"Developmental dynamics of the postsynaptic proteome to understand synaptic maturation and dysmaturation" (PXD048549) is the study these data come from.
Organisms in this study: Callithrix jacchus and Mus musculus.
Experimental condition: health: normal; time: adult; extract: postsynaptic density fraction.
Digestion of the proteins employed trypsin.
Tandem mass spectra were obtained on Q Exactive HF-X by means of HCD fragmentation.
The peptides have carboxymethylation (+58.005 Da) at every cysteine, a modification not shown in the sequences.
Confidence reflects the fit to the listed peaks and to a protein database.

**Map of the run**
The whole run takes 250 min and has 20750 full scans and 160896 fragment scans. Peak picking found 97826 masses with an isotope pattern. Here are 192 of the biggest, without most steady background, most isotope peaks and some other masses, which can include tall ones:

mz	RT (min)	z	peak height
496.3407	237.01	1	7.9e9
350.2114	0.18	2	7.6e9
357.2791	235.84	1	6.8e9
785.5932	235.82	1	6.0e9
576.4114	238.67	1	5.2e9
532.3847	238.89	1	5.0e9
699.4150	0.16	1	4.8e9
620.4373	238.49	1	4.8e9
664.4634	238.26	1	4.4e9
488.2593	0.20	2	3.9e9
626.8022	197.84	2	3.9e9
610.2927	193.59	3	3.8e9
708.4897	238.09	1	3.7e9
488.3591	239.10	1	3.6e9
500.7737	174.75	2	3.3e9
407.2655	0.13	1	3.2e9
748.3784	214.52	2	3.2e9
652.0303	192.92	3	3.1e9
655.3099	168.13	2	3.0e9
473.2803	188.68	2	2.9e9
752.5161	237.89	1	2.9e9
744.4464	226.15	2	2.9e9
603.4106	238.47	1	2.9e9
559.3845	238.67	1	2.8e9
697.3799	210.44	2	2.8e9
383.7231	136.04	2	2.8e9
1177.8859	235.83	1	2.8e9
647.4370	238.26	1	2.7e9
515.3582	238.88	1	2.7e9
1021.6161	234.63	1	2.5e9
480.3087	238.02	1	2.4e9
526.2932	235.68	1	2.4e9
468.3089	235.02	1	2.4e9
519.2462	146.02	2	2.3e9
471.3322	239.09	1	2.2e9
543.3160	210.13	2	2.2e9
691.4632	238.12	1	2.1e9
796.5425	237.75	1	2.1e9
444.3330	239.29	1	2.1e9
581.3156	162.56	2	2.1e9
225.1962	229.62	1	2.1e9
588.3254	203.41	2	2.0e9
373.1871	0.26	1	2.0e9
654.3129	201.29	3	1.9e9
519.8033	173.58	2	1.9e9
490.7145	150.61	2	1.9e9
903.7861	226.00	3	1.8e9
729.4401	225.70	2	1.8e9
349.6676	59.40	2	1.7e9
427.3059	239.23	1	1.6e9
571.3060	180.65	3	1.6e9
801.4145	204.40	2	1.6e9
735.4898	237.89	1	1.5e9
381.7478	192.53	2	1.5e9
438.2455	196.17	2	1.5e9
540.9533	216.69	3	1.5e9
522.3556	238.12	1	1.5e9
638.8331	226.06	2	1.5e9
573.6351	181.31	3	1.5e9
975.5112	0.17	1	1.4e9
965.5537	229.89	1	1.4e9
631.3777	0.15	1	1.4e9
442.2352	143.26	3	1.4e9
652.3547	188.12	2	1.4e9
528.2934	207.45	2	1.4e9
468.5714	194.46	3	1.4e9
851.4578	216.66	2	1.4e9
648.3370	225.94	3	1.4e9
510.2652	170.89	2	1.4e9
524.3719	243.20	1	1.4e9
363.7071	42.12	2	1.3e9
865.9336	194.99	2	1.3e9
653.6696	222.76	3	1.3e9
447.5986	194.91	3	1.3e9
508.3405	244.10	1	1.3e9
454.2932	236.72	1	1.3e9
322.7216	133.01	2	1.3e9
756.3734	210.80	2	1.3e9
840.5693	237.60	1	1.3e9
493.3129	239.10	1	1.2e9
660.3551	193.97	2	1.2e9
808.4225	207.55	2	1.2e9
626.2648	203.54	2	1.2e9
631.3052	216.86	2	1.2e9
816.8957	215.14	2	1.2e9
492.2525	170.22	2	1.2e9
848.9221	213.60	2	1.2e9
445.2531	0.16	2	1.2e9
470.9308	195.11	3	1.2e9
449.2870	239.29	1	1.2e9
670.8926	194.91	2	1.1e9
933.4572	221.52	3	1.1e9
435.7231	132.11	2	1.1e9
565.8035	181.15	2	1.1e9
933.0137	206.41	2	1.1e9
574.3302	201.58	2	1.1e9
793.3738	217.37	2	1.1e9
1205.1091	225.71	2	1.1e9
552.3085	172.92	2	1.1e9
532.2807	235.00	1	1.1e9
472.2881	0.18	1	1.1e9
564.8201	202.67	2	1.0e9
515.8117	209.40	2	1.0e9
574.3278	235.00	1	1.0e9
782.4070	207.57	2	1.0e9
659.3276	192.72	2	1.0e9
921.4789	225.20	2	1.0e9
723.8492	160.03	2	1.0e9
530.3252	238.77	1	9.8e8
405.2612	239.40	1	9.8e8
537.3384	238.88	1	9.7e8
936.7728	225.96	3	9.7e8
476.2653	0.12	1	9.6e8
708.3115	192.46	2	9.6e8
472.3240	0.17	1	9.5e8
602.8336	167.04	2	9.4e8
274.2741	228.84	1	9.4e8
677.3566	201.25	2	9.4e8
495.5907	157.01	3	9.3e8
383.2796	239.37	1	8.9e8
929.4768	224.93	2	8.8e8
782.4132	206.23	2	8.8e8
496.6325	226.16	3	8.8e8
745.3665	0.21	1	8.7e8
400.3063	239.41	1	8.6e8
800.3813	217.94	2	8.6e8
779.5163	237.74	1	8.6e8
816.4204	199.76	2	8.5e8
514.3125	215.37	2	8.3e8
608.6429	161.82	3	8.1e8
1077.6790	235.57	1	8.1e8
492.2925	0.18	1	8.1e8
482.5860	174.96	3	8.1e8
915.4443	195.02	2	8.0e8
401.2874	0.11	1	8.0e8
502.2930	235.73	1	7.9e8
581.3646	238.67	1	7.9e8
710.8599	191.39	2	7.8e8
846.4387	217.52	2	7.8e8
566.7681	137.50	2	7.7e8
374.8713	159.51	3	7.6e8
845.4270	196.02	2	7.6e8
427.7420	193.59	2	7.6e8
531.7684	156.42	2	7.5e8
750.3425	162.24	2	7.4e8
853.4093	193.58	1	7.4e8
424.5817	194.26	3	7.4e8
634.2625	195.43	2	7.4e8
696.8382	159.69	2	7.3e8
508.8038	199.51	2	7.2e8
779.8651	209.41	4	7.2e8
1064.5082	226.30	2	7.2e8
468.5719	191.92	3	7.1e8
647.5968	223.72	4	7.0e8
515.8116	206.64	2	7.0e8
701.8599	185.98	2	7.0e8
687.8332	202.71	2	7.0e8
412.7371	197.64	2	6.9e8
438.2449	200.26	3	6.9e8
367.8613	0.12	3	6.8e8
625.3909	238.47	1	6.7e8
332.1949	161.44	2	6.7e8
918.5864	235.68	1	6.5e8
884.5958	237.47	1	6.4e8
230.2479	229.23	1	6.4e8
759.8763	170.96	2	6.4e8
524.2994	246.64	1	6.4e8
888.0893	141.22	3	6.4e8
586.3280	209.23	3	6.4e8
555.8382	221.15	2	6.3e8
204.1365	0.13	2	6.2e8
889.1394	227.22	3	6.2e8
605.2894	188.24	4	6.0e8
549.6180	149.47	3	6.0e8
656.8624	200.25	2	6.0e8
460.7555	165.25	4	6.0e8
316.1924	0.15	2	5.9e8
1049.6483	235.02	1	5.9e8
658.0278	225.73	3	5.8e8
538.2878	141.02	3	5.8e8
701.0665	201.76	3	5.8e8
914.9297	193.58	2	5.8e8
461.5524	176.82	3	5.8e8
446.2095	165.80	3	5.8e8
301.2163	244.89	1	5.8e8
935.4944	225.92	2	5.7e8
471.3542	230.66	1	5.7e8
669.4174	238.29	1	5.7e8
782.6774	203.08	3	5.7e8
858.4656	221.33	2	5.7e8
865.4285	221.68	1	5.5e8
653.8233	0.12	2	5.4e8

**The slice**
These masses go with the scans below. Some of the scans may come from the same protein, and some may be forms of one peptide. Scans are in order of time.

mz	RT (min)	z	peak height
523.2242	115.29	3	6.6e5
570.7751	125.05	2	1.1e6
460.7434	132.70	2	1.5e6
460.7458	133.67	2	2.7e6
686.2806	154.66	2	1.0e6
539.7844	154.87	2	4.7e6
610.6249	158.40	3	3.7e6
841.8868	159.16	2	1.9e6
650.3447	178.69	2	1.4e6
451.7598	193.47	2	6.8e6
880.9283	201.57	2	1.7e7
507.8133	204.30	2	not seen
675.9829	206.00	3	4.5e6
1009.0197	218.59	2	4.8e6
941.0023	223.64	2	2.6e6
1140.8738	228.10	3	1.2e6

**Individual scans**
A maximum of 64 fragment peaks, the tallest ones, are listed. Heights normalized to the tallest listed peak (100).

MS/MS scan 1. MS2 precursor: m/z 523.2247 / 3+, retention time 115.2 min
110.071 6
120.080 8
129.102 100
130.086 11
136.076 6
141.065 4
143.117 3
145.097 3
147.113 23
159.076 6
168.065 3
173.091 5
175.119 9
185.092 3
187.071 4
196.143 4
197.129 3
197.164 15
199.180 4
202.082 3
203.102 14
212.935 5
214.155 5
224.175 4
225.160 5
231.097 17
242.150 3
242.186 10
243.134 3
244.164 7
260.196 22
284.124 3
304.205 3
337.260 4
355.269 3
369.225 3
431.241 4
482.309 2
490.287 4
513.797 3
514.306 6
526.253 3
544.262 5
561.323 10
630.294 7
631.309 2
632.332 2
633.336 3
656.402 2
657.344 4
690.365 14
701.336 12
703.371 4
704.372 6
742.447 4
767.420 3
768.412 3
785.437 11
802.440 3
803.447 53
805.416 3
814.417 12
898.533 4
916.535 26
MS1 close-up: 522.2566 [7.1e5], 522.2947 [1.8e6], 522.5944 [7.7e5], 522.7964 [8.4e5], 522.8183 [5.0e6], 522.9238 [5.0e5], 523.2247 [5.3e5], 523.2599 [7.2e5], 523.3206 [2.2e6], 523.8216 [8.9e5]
Ions assigned:
m/z 120.080: F immonium
m/z 129.102: y(1)-H2O+
m/z 130.086: y(1)-NH3+
m/z 147.113: y(1)+
m/z 159.076: a(2)+
m/z 187.071: b(2)+
m/z 244.164: y(2)+
Possible identities:
* ADDKEACFAEEGPK, 60%
Further peaks fit a co-eluting peptide: KLLEATELK, 2+, precursor 522.82. Ions: b(2)+ 242.186, y(2)+ 260.196, b(3)+ 355.269, y(4)+ 490.287, y(5)+ 561.323, b(6)+ 656.402, y(6)+ 690.365, b(7)+ 785.437, y(7)+ 803.447, y(8)+ 916.535

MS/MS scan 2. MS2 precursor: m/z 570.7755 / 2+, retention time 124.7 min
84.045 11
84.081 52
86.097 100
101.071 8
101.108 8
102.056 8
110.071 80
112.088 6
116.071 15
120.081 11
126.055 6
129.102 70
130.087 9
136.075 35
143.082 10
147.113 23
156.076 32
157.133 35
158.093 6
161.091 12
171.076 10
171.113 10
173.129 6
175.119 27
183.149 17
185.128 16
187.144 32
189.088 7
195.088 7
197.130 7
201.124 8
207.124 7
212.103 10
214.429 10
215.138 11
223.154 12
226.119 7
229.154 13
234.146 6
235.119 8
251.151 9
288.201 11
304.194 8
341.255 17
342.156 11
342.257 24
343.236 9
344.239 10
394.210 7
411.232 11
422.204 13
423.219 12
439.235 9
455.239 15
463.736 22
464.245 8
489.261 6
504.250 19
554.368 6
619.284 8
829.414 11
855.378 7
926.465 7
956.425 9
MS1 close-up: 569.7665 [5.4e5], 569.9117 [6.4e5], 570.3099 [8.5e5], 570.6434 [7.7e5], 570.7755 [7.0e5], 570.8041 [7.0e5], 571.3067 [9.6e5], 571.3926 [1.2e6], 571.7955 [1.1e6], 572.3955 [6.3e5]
Ions assigned:
m/z 84.045: E-H2O immonium
m/z 84.081: K-NH3 immonium
m/z 86.097: L/I immonium
m/z 101.108: K immonium
m/z 102.056: E immonium
m/z 129.102: y(1)-H2O+
m/z 130.087: y(1)-NH3+
m/z 136.075: Y immonium
m/z 147.113: y(1)+
m/z 157.133: a(2)+
m/z 185.128: b(2)+
m/z 234.146: y(2)+
m/z 855.378: y(7)+
m/z 956.425: y(8)+
Possible identities:
* ALTDDYVESK, 60%

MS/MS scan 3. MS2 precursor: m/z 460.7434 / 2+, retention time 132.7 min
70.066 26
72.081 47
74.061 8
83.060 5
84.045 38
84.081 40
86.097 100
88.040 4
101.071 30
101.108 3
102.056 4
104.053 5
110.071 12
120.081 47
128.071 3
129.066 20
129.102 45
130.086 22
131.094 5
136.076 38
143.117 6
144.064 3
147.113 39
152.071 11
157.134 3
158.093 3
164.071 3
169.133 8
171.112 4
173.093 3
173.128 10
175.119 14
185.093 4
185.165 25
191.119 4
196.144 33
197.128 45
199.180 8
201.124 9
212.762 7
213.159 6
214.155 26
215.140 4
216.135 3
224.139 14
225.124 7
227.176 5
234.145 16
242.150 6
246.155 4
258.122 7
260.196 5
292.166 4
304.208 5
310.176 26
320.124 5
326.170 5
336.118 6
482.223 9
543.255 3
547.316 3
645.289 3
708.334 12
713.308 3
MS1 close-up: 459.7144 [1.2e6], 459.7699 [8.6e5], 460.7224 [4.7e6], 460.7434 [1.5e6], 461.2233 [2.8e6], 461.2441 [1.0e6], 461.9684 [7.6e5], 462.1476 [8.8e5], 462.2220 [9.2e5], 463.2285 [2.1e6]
Ions assigned:
m/z 72.081: V immonium
m/z 74.061: T immonium
m/z 86.097: L/I immonium
m/z 158.093: y(1)-NH3+
m/z 175.119: y(1)+
m/z 185.165: a(2)+
m/z 213.159: b(2)+
m/z 547.316: y(5)+
m/z 708.334: y(6)+
Possible identities:
* VICALTSR, 35%

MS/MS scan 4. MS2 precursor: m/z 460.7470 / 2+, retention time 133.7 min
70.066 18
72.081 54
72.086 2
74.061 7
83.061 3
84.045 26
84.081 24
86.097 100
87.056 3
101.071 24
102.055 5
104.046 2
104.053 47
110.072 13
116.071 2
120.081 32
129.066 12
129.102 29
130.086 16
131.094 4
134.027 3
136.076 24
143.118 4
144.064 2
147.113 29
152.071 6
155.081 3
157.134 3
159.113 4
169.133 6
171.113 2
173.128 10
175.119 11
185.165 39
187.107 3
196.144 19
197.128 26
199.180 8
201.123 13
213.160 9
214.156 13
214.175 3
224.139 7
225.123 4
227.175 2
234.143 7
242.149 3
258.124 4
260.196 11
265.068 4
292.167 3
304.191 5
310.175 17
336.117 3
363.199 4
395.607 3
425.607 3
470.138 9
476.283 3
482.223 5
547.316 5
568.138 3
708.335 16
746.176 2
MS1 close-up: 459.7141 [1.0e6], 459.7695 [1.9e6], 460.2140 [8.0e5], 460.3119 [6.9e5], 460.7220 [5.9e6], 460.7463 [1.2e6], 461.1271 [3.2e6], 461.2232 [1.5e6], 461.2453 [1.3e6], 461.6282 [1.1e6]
Ions assigned:
m/z 72.081: V immonium
m/z 74.061: T immonium
m/z 86.097: L/I immonium
m/z 175.119: y(1)+
m/z 185.165: a(2)+
m/z 213.160: b(2)+
m/z 363.199: y(3)+
m/z 476.283: y(4)+
m/z 547.316: y(5)+
m/z 708.335: y(6)+
Possible identities:
* VICALTSR, 99%

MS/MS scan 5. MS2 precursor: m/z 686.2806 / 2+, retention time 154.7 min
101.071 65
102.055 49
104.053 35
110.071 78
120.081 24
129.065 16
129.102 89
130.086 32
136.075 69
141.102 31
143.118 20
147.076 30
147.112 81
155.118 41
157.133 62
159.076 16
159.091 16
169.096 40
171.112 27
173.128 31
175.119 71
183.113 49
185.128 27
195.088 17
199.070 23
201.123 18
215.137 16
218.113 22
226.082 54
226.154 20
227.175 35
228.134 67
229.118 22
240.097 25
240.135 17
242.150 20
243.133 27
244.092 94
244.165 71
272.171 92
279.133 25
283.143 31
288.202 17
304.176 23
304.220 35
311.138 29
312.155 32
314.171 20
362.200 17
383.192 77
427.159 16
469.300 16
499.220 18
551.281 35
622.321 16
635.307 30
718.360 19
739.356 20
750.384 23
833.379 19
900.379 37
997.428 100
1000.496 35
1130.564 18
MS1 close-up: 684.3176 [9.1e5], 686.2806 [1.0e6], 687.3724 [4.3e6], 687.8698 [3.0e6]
Ions assigned:
m/z 102.055: a(1)+
m/z 104.053: M immonium
m/z 120.081: F immonium
m/z 129.102: y(1)-H2O+
m/z 130.086: y(1)-NH3+
m/z 147.112: y(1)+
m/z 226.082: b(2)-H2O+
m/z 244.092: b(2)+
m/z 499.220: y(9)++
m/z 739.356: y(7)+
m/z 900.379: y(8)+
m/z 997.428: y(9)+
Possible identities:
* ENMPCGETTGFK, 90%

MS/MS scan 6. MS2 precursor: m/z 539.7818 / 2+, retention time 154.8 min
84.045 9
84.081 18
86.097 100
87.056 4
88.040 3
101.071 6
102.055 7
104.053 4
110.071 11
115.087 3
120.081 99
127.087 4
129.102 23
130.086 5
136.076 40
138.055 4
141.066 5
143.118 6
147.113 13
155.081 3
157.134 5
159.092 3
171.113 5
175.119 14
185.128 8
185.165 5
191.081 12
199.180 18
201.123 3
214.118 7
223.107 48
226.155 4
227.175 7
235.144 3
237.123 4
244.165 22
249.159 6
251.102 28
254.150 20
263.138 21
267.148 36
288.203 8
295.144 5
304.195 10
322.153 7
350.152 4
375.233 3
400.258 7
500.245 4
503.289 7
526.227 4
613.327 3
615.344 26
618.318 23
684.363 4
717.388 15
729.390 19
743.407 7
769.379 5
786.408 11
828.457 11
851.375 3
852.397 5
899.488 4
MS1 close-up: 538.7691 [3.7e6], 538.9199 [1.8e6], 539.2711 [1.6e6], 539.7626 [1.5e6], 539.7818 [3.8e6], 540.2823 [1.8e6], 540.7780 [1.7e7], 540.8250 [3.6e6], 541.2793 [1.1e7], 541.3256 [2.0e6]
Ions assigned:
m/z 84.045: E-H2O immonium
m/z 86.097: L/I immonium
m/z 87.056: N immonium
m/z 102.055: E immonium
m/z 136.076: Y immonium
m/z 175.119: y(1)+
m/z 223.107: a(2)+
m/z 251.102: b(2)+
m/z 288.203: y(2)+
m/z 615.344: y(5)+
m/z 729.390: y(6)+
m/z 828.457: y(7)+
Possible identities:
* SYVNPTELR, 99%

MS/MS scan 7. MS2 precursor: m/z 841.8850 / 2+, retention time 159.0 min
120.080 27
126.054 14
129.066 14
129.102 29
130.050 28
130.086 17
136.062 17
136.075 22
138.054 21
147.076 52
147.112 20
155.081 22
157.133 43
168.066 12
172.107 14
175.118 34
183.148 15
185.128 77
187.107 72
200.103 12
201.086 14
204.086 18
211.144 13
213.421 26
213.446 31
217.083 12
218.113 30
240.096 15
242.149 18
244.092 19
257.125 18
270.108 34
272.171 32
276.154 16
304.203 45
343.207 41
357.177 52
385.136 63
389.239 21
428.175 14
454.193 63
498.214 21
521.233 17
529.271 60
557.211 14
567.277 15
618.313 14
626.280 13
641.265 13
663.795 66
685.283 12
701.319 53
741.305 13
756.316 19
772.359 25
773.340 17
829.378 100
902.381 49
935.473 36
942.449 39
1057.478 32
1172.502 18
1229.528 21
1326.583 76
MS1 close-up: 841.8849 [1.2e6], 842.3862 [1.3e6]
Ions assigned:
m/z 129.066: internal-AG
m/z 155.081: internal-PG
m/z 157.133: a(2)+
m/z 175.118: y(1)+
m/z 185.128: b(2)+
m/z 201.086: internal-EA
m/z 242.149: b(3)+
m/z 244.092: internal-AGD
m/z 270.108: internal-GDP
m/z 272.171: y(2)+
m/z 343.207: y(3)+
m/z 357.177: b(4)+
m/z 385.136: internal-DPGD
m/z 498.214: internal-PGDDL
m/z 529.271: y(5)+
m/z 626.280: b(7)+
m/z 663.795: y(14)++
m/z 701.319: y(7)+
m/z 741.305: b(8)+
m/z 772.359: y(8)+
m/z 829.378: y(9)+
m/z 942.449: y(10)+
m/z 1057.478: y(11)+
m/z 1172.502: y(12)+
m/z 1229.528: y(13)+
m/z 1326.583: y(14)+
Possible identities:
* LAGDPGDDLGAGDGEAPR, 99%

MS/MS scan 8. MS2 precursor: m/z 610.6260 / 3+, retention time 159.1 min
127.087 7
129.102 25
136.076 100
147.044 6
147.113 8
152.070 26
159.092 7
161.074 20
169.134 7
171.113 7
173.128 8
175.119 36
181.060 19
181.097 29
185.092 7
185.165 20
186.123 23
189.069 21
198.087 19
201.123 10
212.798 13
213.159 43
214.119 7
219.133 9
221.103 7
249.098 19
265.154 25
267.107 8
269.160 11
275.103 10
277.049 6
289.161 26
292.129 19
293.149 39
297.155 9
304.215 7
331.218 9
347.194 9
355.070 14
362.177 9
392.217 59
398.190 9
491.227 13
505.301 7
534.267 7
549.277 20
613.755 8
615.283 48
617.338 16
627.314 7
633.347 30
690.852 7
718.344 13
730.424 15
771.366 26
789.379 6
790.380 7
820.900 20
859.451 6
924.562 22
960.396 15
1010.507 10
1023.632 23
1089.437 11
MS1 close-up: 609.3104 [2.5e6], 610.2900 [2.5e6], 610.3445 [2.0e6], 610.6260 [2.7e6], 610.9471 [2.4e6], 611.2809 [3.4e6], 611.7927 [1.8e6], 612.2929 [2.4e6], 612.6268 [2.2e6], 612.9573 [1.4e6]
Ions assigned: none made
Possible identities: no reliable match

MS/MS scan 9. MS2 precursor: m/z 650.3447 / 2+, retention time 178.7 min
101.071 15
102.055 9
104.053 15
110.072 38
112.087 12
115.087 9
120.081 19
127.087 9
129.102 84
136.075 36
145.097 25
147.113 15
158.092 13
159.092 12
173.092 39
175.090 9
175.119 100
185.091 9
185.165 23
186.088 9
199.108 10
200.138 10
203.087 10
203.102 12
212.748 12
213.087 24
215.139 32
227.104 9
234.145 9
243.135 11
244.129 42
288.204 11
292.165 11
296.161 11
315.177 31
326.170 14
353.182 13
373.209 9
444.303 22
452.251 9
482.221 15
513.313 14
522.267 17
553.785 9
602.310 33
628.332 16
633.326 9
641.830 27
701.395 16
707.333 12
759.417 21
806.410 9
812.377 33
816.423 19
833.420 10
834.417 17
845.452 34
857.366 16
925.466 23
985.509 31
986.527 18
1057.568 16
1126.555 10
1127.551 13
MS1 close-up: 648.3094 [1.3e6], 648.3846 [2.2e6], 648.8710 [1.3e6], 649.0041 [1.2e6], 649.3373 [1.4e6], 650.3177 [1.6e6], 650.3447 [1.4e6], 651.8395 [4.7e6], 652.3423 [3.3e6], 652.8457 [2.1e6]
Ions assigned:
m/z 101.071: Q immonium
m/z 102.055: a(1)+
m/z 112.087: R-NH3 immonium
m/z 158.092: y(1)-NH3+
m/z 175.119: y(1)+
m/z 215.139: a(2)+
m/z 243.135: b(2)+
m/z 288.204: y(2)+
m/z 296.161: b(3)-H2O+
m/z 353.182: b(4)-H2O+
m/z 513.313: y(4)+
m/z 641.830: p-NH3++
m/z 701.395: y(6)+
m/z 816.423: y(7)+
m/z 986.527: y(9)+
m/z 1057.568: y(10)+
Possible identities:
* EIAGLDTSPQIR, 90%
Further peaks fit a co-eluting peptide: TAAMLSSADAFSK, 2+, precursor 650.32. Ions: y(1)+ 147.113, b(2)+ 173.092, y(2)+ 234.145, b(3)+ 244.129, y(4)+ 452.251, y(8)+ 812.377, y(9)+ 925.466

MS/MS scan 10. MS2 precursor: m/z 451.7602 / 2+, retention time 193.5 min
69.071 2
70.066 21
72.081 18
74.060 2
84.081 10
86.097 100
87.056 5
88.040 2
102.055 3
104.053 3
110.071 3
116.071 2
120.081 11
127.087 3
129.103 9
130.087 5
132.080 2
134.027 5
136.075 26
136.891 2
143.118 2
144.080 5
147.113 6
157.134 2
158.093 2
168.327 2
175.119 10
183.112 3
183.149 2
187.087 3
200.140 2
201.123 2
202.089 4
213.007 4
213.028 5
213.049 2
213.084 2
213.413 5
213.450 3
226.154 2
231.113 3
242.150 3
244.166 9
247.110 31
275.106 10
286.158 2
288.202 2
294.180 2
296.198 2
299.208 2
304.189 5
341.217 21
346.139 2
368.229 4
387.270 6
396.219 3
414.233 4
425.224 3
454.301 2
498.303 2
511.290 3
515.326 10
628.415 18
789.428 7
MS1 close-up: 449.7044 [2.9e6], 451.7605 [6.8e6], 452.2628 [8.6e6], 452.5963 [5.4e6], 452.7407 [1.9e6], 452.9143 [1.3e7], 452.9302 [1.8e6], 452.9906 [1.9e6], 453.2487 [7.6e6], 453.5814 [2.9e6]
Ions assigned:
m/z 72.081: V immonium
m/z 86.097: L/I immonium
m/z 158.093: y(1)-NH3+
m/z 175.119: y(1)+
m/z 242.150: internal-LQ
m/z 247.110: a(2)+
m/z 275.106: b(2)+
m/z 288.202: y(2)+
m/z 387.270: y(3)+
m/z 498.303: y(4)-NH3+
m/z 515.326: y(4)+
m/z 628.415: y(5)+
m/z 789.428: y(6)+
Possible identities:
* LCLQVLR, 99%
Further peaks fit a co-eluting peptide: KGLDPYNILPPK, 3+, precursor 452.26. Ions: y(1)+ 147.113, y(2)+ 244.166, b(3)+ 299.208, y(3)+ 341.217, b(4)+ 414.233, y(4)+ 454.301, b(5)+ 511.290

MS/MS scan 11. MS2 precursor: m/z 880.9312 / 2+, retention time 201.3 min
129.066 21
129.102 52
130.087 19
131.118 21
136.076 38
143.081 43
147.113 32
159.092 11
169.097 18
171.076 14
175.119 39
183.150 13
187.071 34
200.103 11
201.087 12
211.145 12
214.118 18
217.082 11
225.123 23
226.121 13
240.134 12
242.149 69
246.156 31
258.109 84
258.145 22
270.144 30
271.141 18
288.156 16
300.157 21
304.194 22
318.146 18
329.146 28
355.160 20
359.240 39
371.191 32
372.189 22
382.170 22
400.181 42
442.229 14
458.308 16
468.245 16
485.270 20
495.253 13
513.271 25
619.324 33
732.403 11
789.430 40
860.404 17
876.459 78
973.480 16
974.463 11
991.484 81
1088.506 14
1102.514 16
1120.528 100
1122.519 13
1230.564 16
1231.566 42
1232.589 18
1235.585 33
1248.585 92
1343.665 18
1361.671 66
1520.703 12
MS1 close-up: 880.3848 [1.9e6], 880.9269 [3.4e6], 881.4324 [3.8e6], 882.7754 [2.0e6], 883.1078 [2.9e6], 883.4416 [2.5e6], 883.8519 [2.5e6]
Ions assigned:
m/z 129.066: internal-AG
m/z 143.081: b(2)+
m/z 175.119: y(1)+
m/z 187.071: internal-GE
m/z 200.103: internal-AAG
m/z 214.118: b(3)+
m/z 240.134: internal-SGL-H2O
m/z 242.149: internal-LQ
m/z 246.156: y(2)+
m/z 258.109: internal-QE
m/z 258.145: internal-SGL
m/z 271.141: b(4)+
m/z 300.157: internal-GEL
m/z 329.146: internal-AAGE
m/z 359.240: y(3)+
m/z 371.191: internal-ELQ
m/z 372.189: a(5)+
m/z 382.170: b(5)-H2O+
m/z 400.181: b(5)+
m/z 458.308: y(4)+
m/z 485.270: a(6)+
m/z 495.253: b(6)-H2O+
m/z 513.271: b(6)+
m/z 619.324: y(5)+
m/z 732.403: y(6)+
m/z 789.430: y(7)+
m/z 876.459: y(8)+
m/z 973.480: y(9)-H2O+
m/z 974.463: y(9)-NH3+
m/z 991.484: y(9)+
m/z 1102.514: y(10)-H2O+
m/z 1120.528: y(10)+
m/z 1231.566: y(11)-NH3+
m/z 1248.585: y(11)+
m/z 1343.665: y(12)-H2O+
m/z 1361.671: y(12)+
Possible identities:
* AAAGELQEDSGLCVLAR, 99%

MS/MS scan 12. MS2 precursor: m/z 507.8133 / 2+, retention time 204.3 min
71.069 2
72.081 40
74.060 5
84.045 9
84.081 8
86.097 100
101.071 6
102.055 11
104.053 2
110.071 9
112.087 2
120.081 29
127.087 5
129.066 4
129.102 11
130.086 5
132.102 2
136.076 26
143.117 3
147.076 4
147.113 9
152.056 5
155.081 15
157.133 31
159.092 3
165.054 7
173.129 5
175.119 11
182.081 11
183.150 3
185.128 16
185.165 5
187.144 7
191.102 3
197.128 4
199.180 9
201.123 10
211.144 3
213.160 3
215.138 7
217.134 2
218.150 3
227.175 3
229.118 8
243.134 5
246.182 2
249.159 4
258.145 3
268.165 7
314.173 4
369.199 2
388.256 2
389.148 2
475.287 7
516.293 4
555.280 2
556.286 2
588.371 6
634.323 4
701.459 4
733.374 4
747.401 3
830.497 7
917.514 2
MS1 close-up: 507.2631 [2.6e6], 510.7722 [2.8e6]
Ions assigned:
m/z 84.045: E-H2O immonium
m/z 84.081: K-NH3 immonium
m/z 86.097: L/I immonium
m/z 102.055: E immonium
m/z 129.102: y(1)-H2O+
m/z 130.086: y(1)-NH3+
m/z 147.113: y(1)+
m/z 157.133: a(2)+
m/z 185.128: b(2)+
m/z 201.123: y(2)-NH3+
m/z 218.150: y(2)+
m/z 258.145: internal-LSG
m/z 314.173: b(3)+
m/z 388.256: y(4)+
m/z 475.287: y(5)+
m/z 588.371: y(6)+
m/z 701.459: y(7)+
m/z 830.497: y(8)+
Possible identities:
* ALELLSGLAK, 99%

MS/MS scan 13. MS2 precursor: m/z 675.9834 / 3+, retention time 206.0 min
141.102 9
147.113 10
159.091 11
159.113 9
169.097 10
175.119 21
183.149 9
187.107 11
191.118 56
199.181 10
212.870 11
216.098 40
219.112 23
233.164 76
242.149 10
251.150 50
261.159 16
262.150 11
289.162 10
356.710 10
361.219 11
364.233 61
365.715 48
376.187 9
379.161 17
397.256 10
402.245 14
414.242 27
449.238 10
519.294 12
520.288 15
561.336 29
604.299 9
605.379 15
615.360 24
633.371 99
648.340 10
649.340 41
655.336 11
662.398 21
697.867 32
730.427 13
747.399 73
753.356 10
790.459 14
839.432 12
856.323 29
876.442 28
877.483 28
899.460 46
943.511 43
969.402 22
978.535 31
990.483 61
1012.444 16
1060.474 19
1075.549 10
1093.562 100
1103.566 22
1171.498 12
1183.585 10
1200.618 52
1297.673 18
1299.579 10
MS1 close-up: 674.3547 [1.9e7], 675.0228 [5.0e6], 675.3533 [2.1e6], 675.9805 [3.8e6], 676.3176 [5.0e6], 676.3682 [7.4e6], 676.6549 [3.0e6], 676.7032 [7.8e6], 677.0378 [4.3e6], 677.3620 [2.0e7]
Ions assigned:
m/z 147.113: y(1)+
m/z 191.118: a(2)+
m/z 219.112: b(2)+
m/z 397.256: y(3)+
m/z 655.336: y(5)+
m/z 899.460: y(7)+
m/z 1060.474: y(8)+
m/z 1171.498: y(9)-NH3+
m/z 1299.579: y(10)-NH3+
Possible identities:
* AFSQYLQQCPFEEHLK, 85%

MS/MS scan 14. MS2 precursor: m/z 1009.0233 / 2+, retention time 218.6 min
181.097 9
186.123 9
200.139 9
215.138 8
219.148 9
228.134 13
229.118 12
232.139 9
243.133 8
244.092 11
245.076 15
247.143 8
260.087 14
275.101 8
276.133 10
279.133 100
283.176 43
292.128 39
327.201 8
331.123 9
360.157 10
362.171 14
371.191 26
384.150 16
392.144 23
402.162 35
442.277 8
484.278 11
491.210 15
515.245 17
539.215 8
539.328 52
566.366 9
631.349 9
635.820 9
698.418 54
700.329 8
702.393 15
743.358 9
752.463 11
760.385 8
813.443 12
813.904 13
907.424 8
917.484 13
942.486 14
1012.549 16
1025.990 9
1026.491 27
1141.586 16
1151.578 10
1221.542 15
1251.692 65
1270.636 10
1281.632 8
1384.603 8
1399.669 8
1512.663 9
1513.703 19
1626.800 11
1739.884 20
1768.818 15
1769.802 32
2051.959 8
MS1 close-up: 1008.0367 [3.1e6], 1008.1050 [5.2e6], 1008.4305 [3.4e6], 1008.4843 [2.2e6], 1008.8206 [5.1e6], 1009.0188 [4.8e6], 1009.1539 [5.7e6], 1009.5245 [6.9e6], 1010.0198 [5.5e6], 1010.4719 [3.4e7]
Ions assigned:
m/z 219.148: a(2)+
m/z 247.143: b(2)+
m/z 362.171: b(3)+
m/z 491.210: b(4)+
m/z 698.418: y(6)+
m/z 813.443: y(7)+
m/z 942.486: y(8)+
m/z 1251.692: y(11)+
Possible identities:
* VFDEFQPLVEDPQNLVK, 90%
Further peaks fit a co-eluting peptide: SGDAAIVEMVPGKPMCVESFSQYPPLGR, 3+, precursor 1008.49. Ions: y(2)+ 232.139, b(3)+ 260.087, b(4)+ 331.123, b(5)+ 402.162, y(4)+ 442.277, b(6)+ 515.245, y(5)+ 539.328, y(6)+ 702.393, b(8)+ 743.358, y(8)+ 917.484, y(10)+ 1151.578

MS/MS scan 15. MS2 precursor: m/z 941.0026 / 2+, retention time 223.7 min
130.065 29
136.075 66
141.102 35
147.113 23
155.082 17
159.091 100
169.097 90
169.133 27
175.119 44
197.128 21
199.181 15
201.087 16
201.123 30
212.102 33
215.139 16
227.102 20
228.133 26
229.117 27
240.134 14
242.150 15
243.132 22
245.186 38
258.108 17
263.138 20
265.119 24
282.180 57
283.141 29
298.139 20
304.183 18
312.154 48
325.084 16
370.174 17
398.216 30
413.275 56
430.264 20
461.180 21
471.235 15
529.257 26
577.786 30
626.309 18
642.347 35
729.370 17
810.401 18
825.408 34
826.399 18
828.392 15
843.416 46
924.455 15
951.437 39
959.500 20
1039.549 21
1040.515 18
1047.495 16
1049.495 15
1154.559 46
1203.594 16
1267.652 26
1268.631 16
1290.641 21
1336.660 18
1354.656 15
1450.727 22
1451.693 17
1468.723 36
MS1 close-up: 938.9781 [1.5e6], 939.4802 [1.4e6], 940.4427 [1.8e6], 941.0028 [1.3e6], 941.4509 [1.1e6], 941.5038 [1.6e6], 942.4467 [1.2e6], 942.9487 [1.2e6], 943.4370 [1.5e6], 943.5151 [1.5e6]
Ions assigned:
m/z 245.186: y(2)+
m/z 282.180: internal-PAI
m/z 283.141: internal-NPA
m/z 312.154: internal-PVD
m/z 370.174: internal-SNPA
m/z 398.216: b(3)+
m/z 413.275: y(4)+
m/z 529.257: b(4)+
m/z 577.786: b(10)++
m/z 626.309: internal-PVDLSN
m/z 642.347: b(5)+
m/z 729.370: b(6)+
m/z 810.401: b(15)-NH3++
m/z 825.408: b(7)-H2O+
m/z 826.399: b(7)-NH3+
m/z 843.416: b(7)+
m/z 1039.549: b(9)+
m/z 1154.559: b(10)+
m/z 1267.652: b(11)+
m/z 1336.660: b(12)-H2O+
m/z 1354.656: b(12)+
m/z 1450.727: b(13)-H2O+
m/z 1451.693: b(13)-NH3+
m/z 1468.723: b(13)+
Possible identities:
* FLHMLSNPVDLSNPAII, 99%

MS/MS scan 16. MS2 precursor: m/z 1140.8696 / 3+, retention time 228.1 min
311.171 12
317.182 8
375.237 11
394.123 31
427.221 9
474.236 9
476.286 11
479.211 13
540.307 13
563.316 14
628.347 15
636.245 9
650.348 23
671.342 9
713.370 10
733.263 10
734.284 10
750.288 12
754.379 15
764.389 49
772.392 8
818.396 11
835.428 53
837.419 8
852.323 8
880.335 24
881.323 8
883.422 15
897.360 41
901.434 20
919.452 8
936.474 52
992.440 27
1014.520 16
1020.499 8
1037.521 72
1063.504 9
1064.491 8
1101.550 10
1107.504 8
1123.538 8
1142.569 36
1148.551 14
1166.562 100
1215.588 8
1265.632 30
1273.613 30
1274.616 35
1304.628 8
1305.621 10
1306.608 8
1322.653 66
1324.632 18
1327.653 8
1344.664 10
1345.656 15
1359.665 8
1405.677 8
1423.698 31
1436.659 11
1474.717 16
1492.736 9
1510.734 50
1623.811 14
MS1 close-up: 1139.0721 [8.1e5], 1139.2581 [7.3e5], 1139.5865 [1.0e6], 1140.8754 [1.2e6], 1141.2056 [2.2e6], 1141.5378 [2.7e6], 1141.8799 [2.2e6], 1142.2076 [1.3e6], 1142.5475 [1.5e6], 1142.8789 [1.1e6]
Ions assigned:
m/z 375.237: y(3)+
m/z 394.123: b(3)+
m/z 427.221: internal-PLSE
m/z 476.286: y(4)+
m/z 563.316: y(5)+
m/z 636.245: b(5)+
m/z 650.348: y(6)+
m/z 671.342: internal-PLSELM
m/z 733.263: b(6)-NH3+
m/z 750.288: b(6)+
m/z 764.389: y(7)+
m/z 818.396: y(8)-NH3+
m/z 835.428: y(8)+
m/z 880.335: b(7)-NH3+
m/z 897.360: b(7)+
m/z 919.452: y(9)-NH3+
m/z 936.474: y(9)+
m/z 1020.499: y(10)-NH3+
m/z 1037.521: y(10)+
m/z 1107.504: b(9)+
m/z 1148.551: y(11)-H2O+
m/z 1166.562: y(11)+
m/z 1265.632: y(12)+
m/z 1304.628: y(13)-H2O+
m/z 1305.621: y(13)-NH3+
m/z 1322.653: y(13)+
m/z 1327.653: y(25)-NH3++
m/z 1405.677: y(14)-H2O+
m/z 1423.698: y(14)+
m/z 1436.659: b(12)+
m/z 1492.736: y(15)-H2O+
m/z 1510.734: y(15)+
m/z 1623.811: y(16)+
Possible identities:
* YDDIENFPLSELMTEISTGVETTANSSTSLR, 99%

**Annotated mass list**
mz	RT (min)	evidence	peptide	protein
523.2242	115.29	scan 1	ADDKEACFAEEGPK (uncertain)	ALB, if the peptide is right
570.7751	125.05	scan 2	ALTDDYVESK (uncertain)	ALB, if the peptide is right
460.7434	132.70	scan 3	VICALTSR (only a guess)	RALGAPB, if the peptide is right
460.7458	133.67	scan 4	VICALTSR	RALGAPB
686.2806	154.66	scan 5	ENMPCGETTGFK	OXR1
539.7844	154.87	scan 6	SYVNPTELR	RALGAPB
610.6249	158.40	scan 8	unassigned	-
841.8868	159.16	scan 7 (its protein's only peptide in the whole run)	LAGDPGDDLGAGDGEAPR	PDXP (rests on one peptide)
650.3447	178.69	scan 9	EIAGLDTSPQIR	PEAK1
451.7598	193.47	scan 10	LCLQVLR	RALGAPB
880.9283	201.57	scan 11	AAAGELQEDSGLCVLAR	EFHD2
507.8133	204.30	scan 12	ALELLSGLAK	RALGAPB
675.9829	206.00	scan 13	AFSQYLQQCPFEEHLK	ALB
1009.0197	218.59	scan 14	VFDEFQPLVEDPQNLVK	ALB
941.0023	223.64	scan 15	FLHMLSNPVDLSNPAII	RALGAPB
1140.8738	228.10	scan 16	YDDIENFPLSELMTEISTGVETTANSSTSLR	RALGAPB

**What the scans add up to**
- Scans 4, 6, 10, 12, 15 and 16: 6 peptides of Ral GTPase-activating protein subunit beta (RALGAPB, F6PWP5). These scans cover residues 140-146, 240-247, 286-302, 603-611, 784-793 and 1352-1382 of its 1519 residues. Scan 3 may belong here too.
- Scans 13 and 14: 2 peptides of Albumin (ALB, F7CSG0). These scans cover residues 50-65 and 397-413 of its 608 residues. Scans 1 and 2 may belong here too.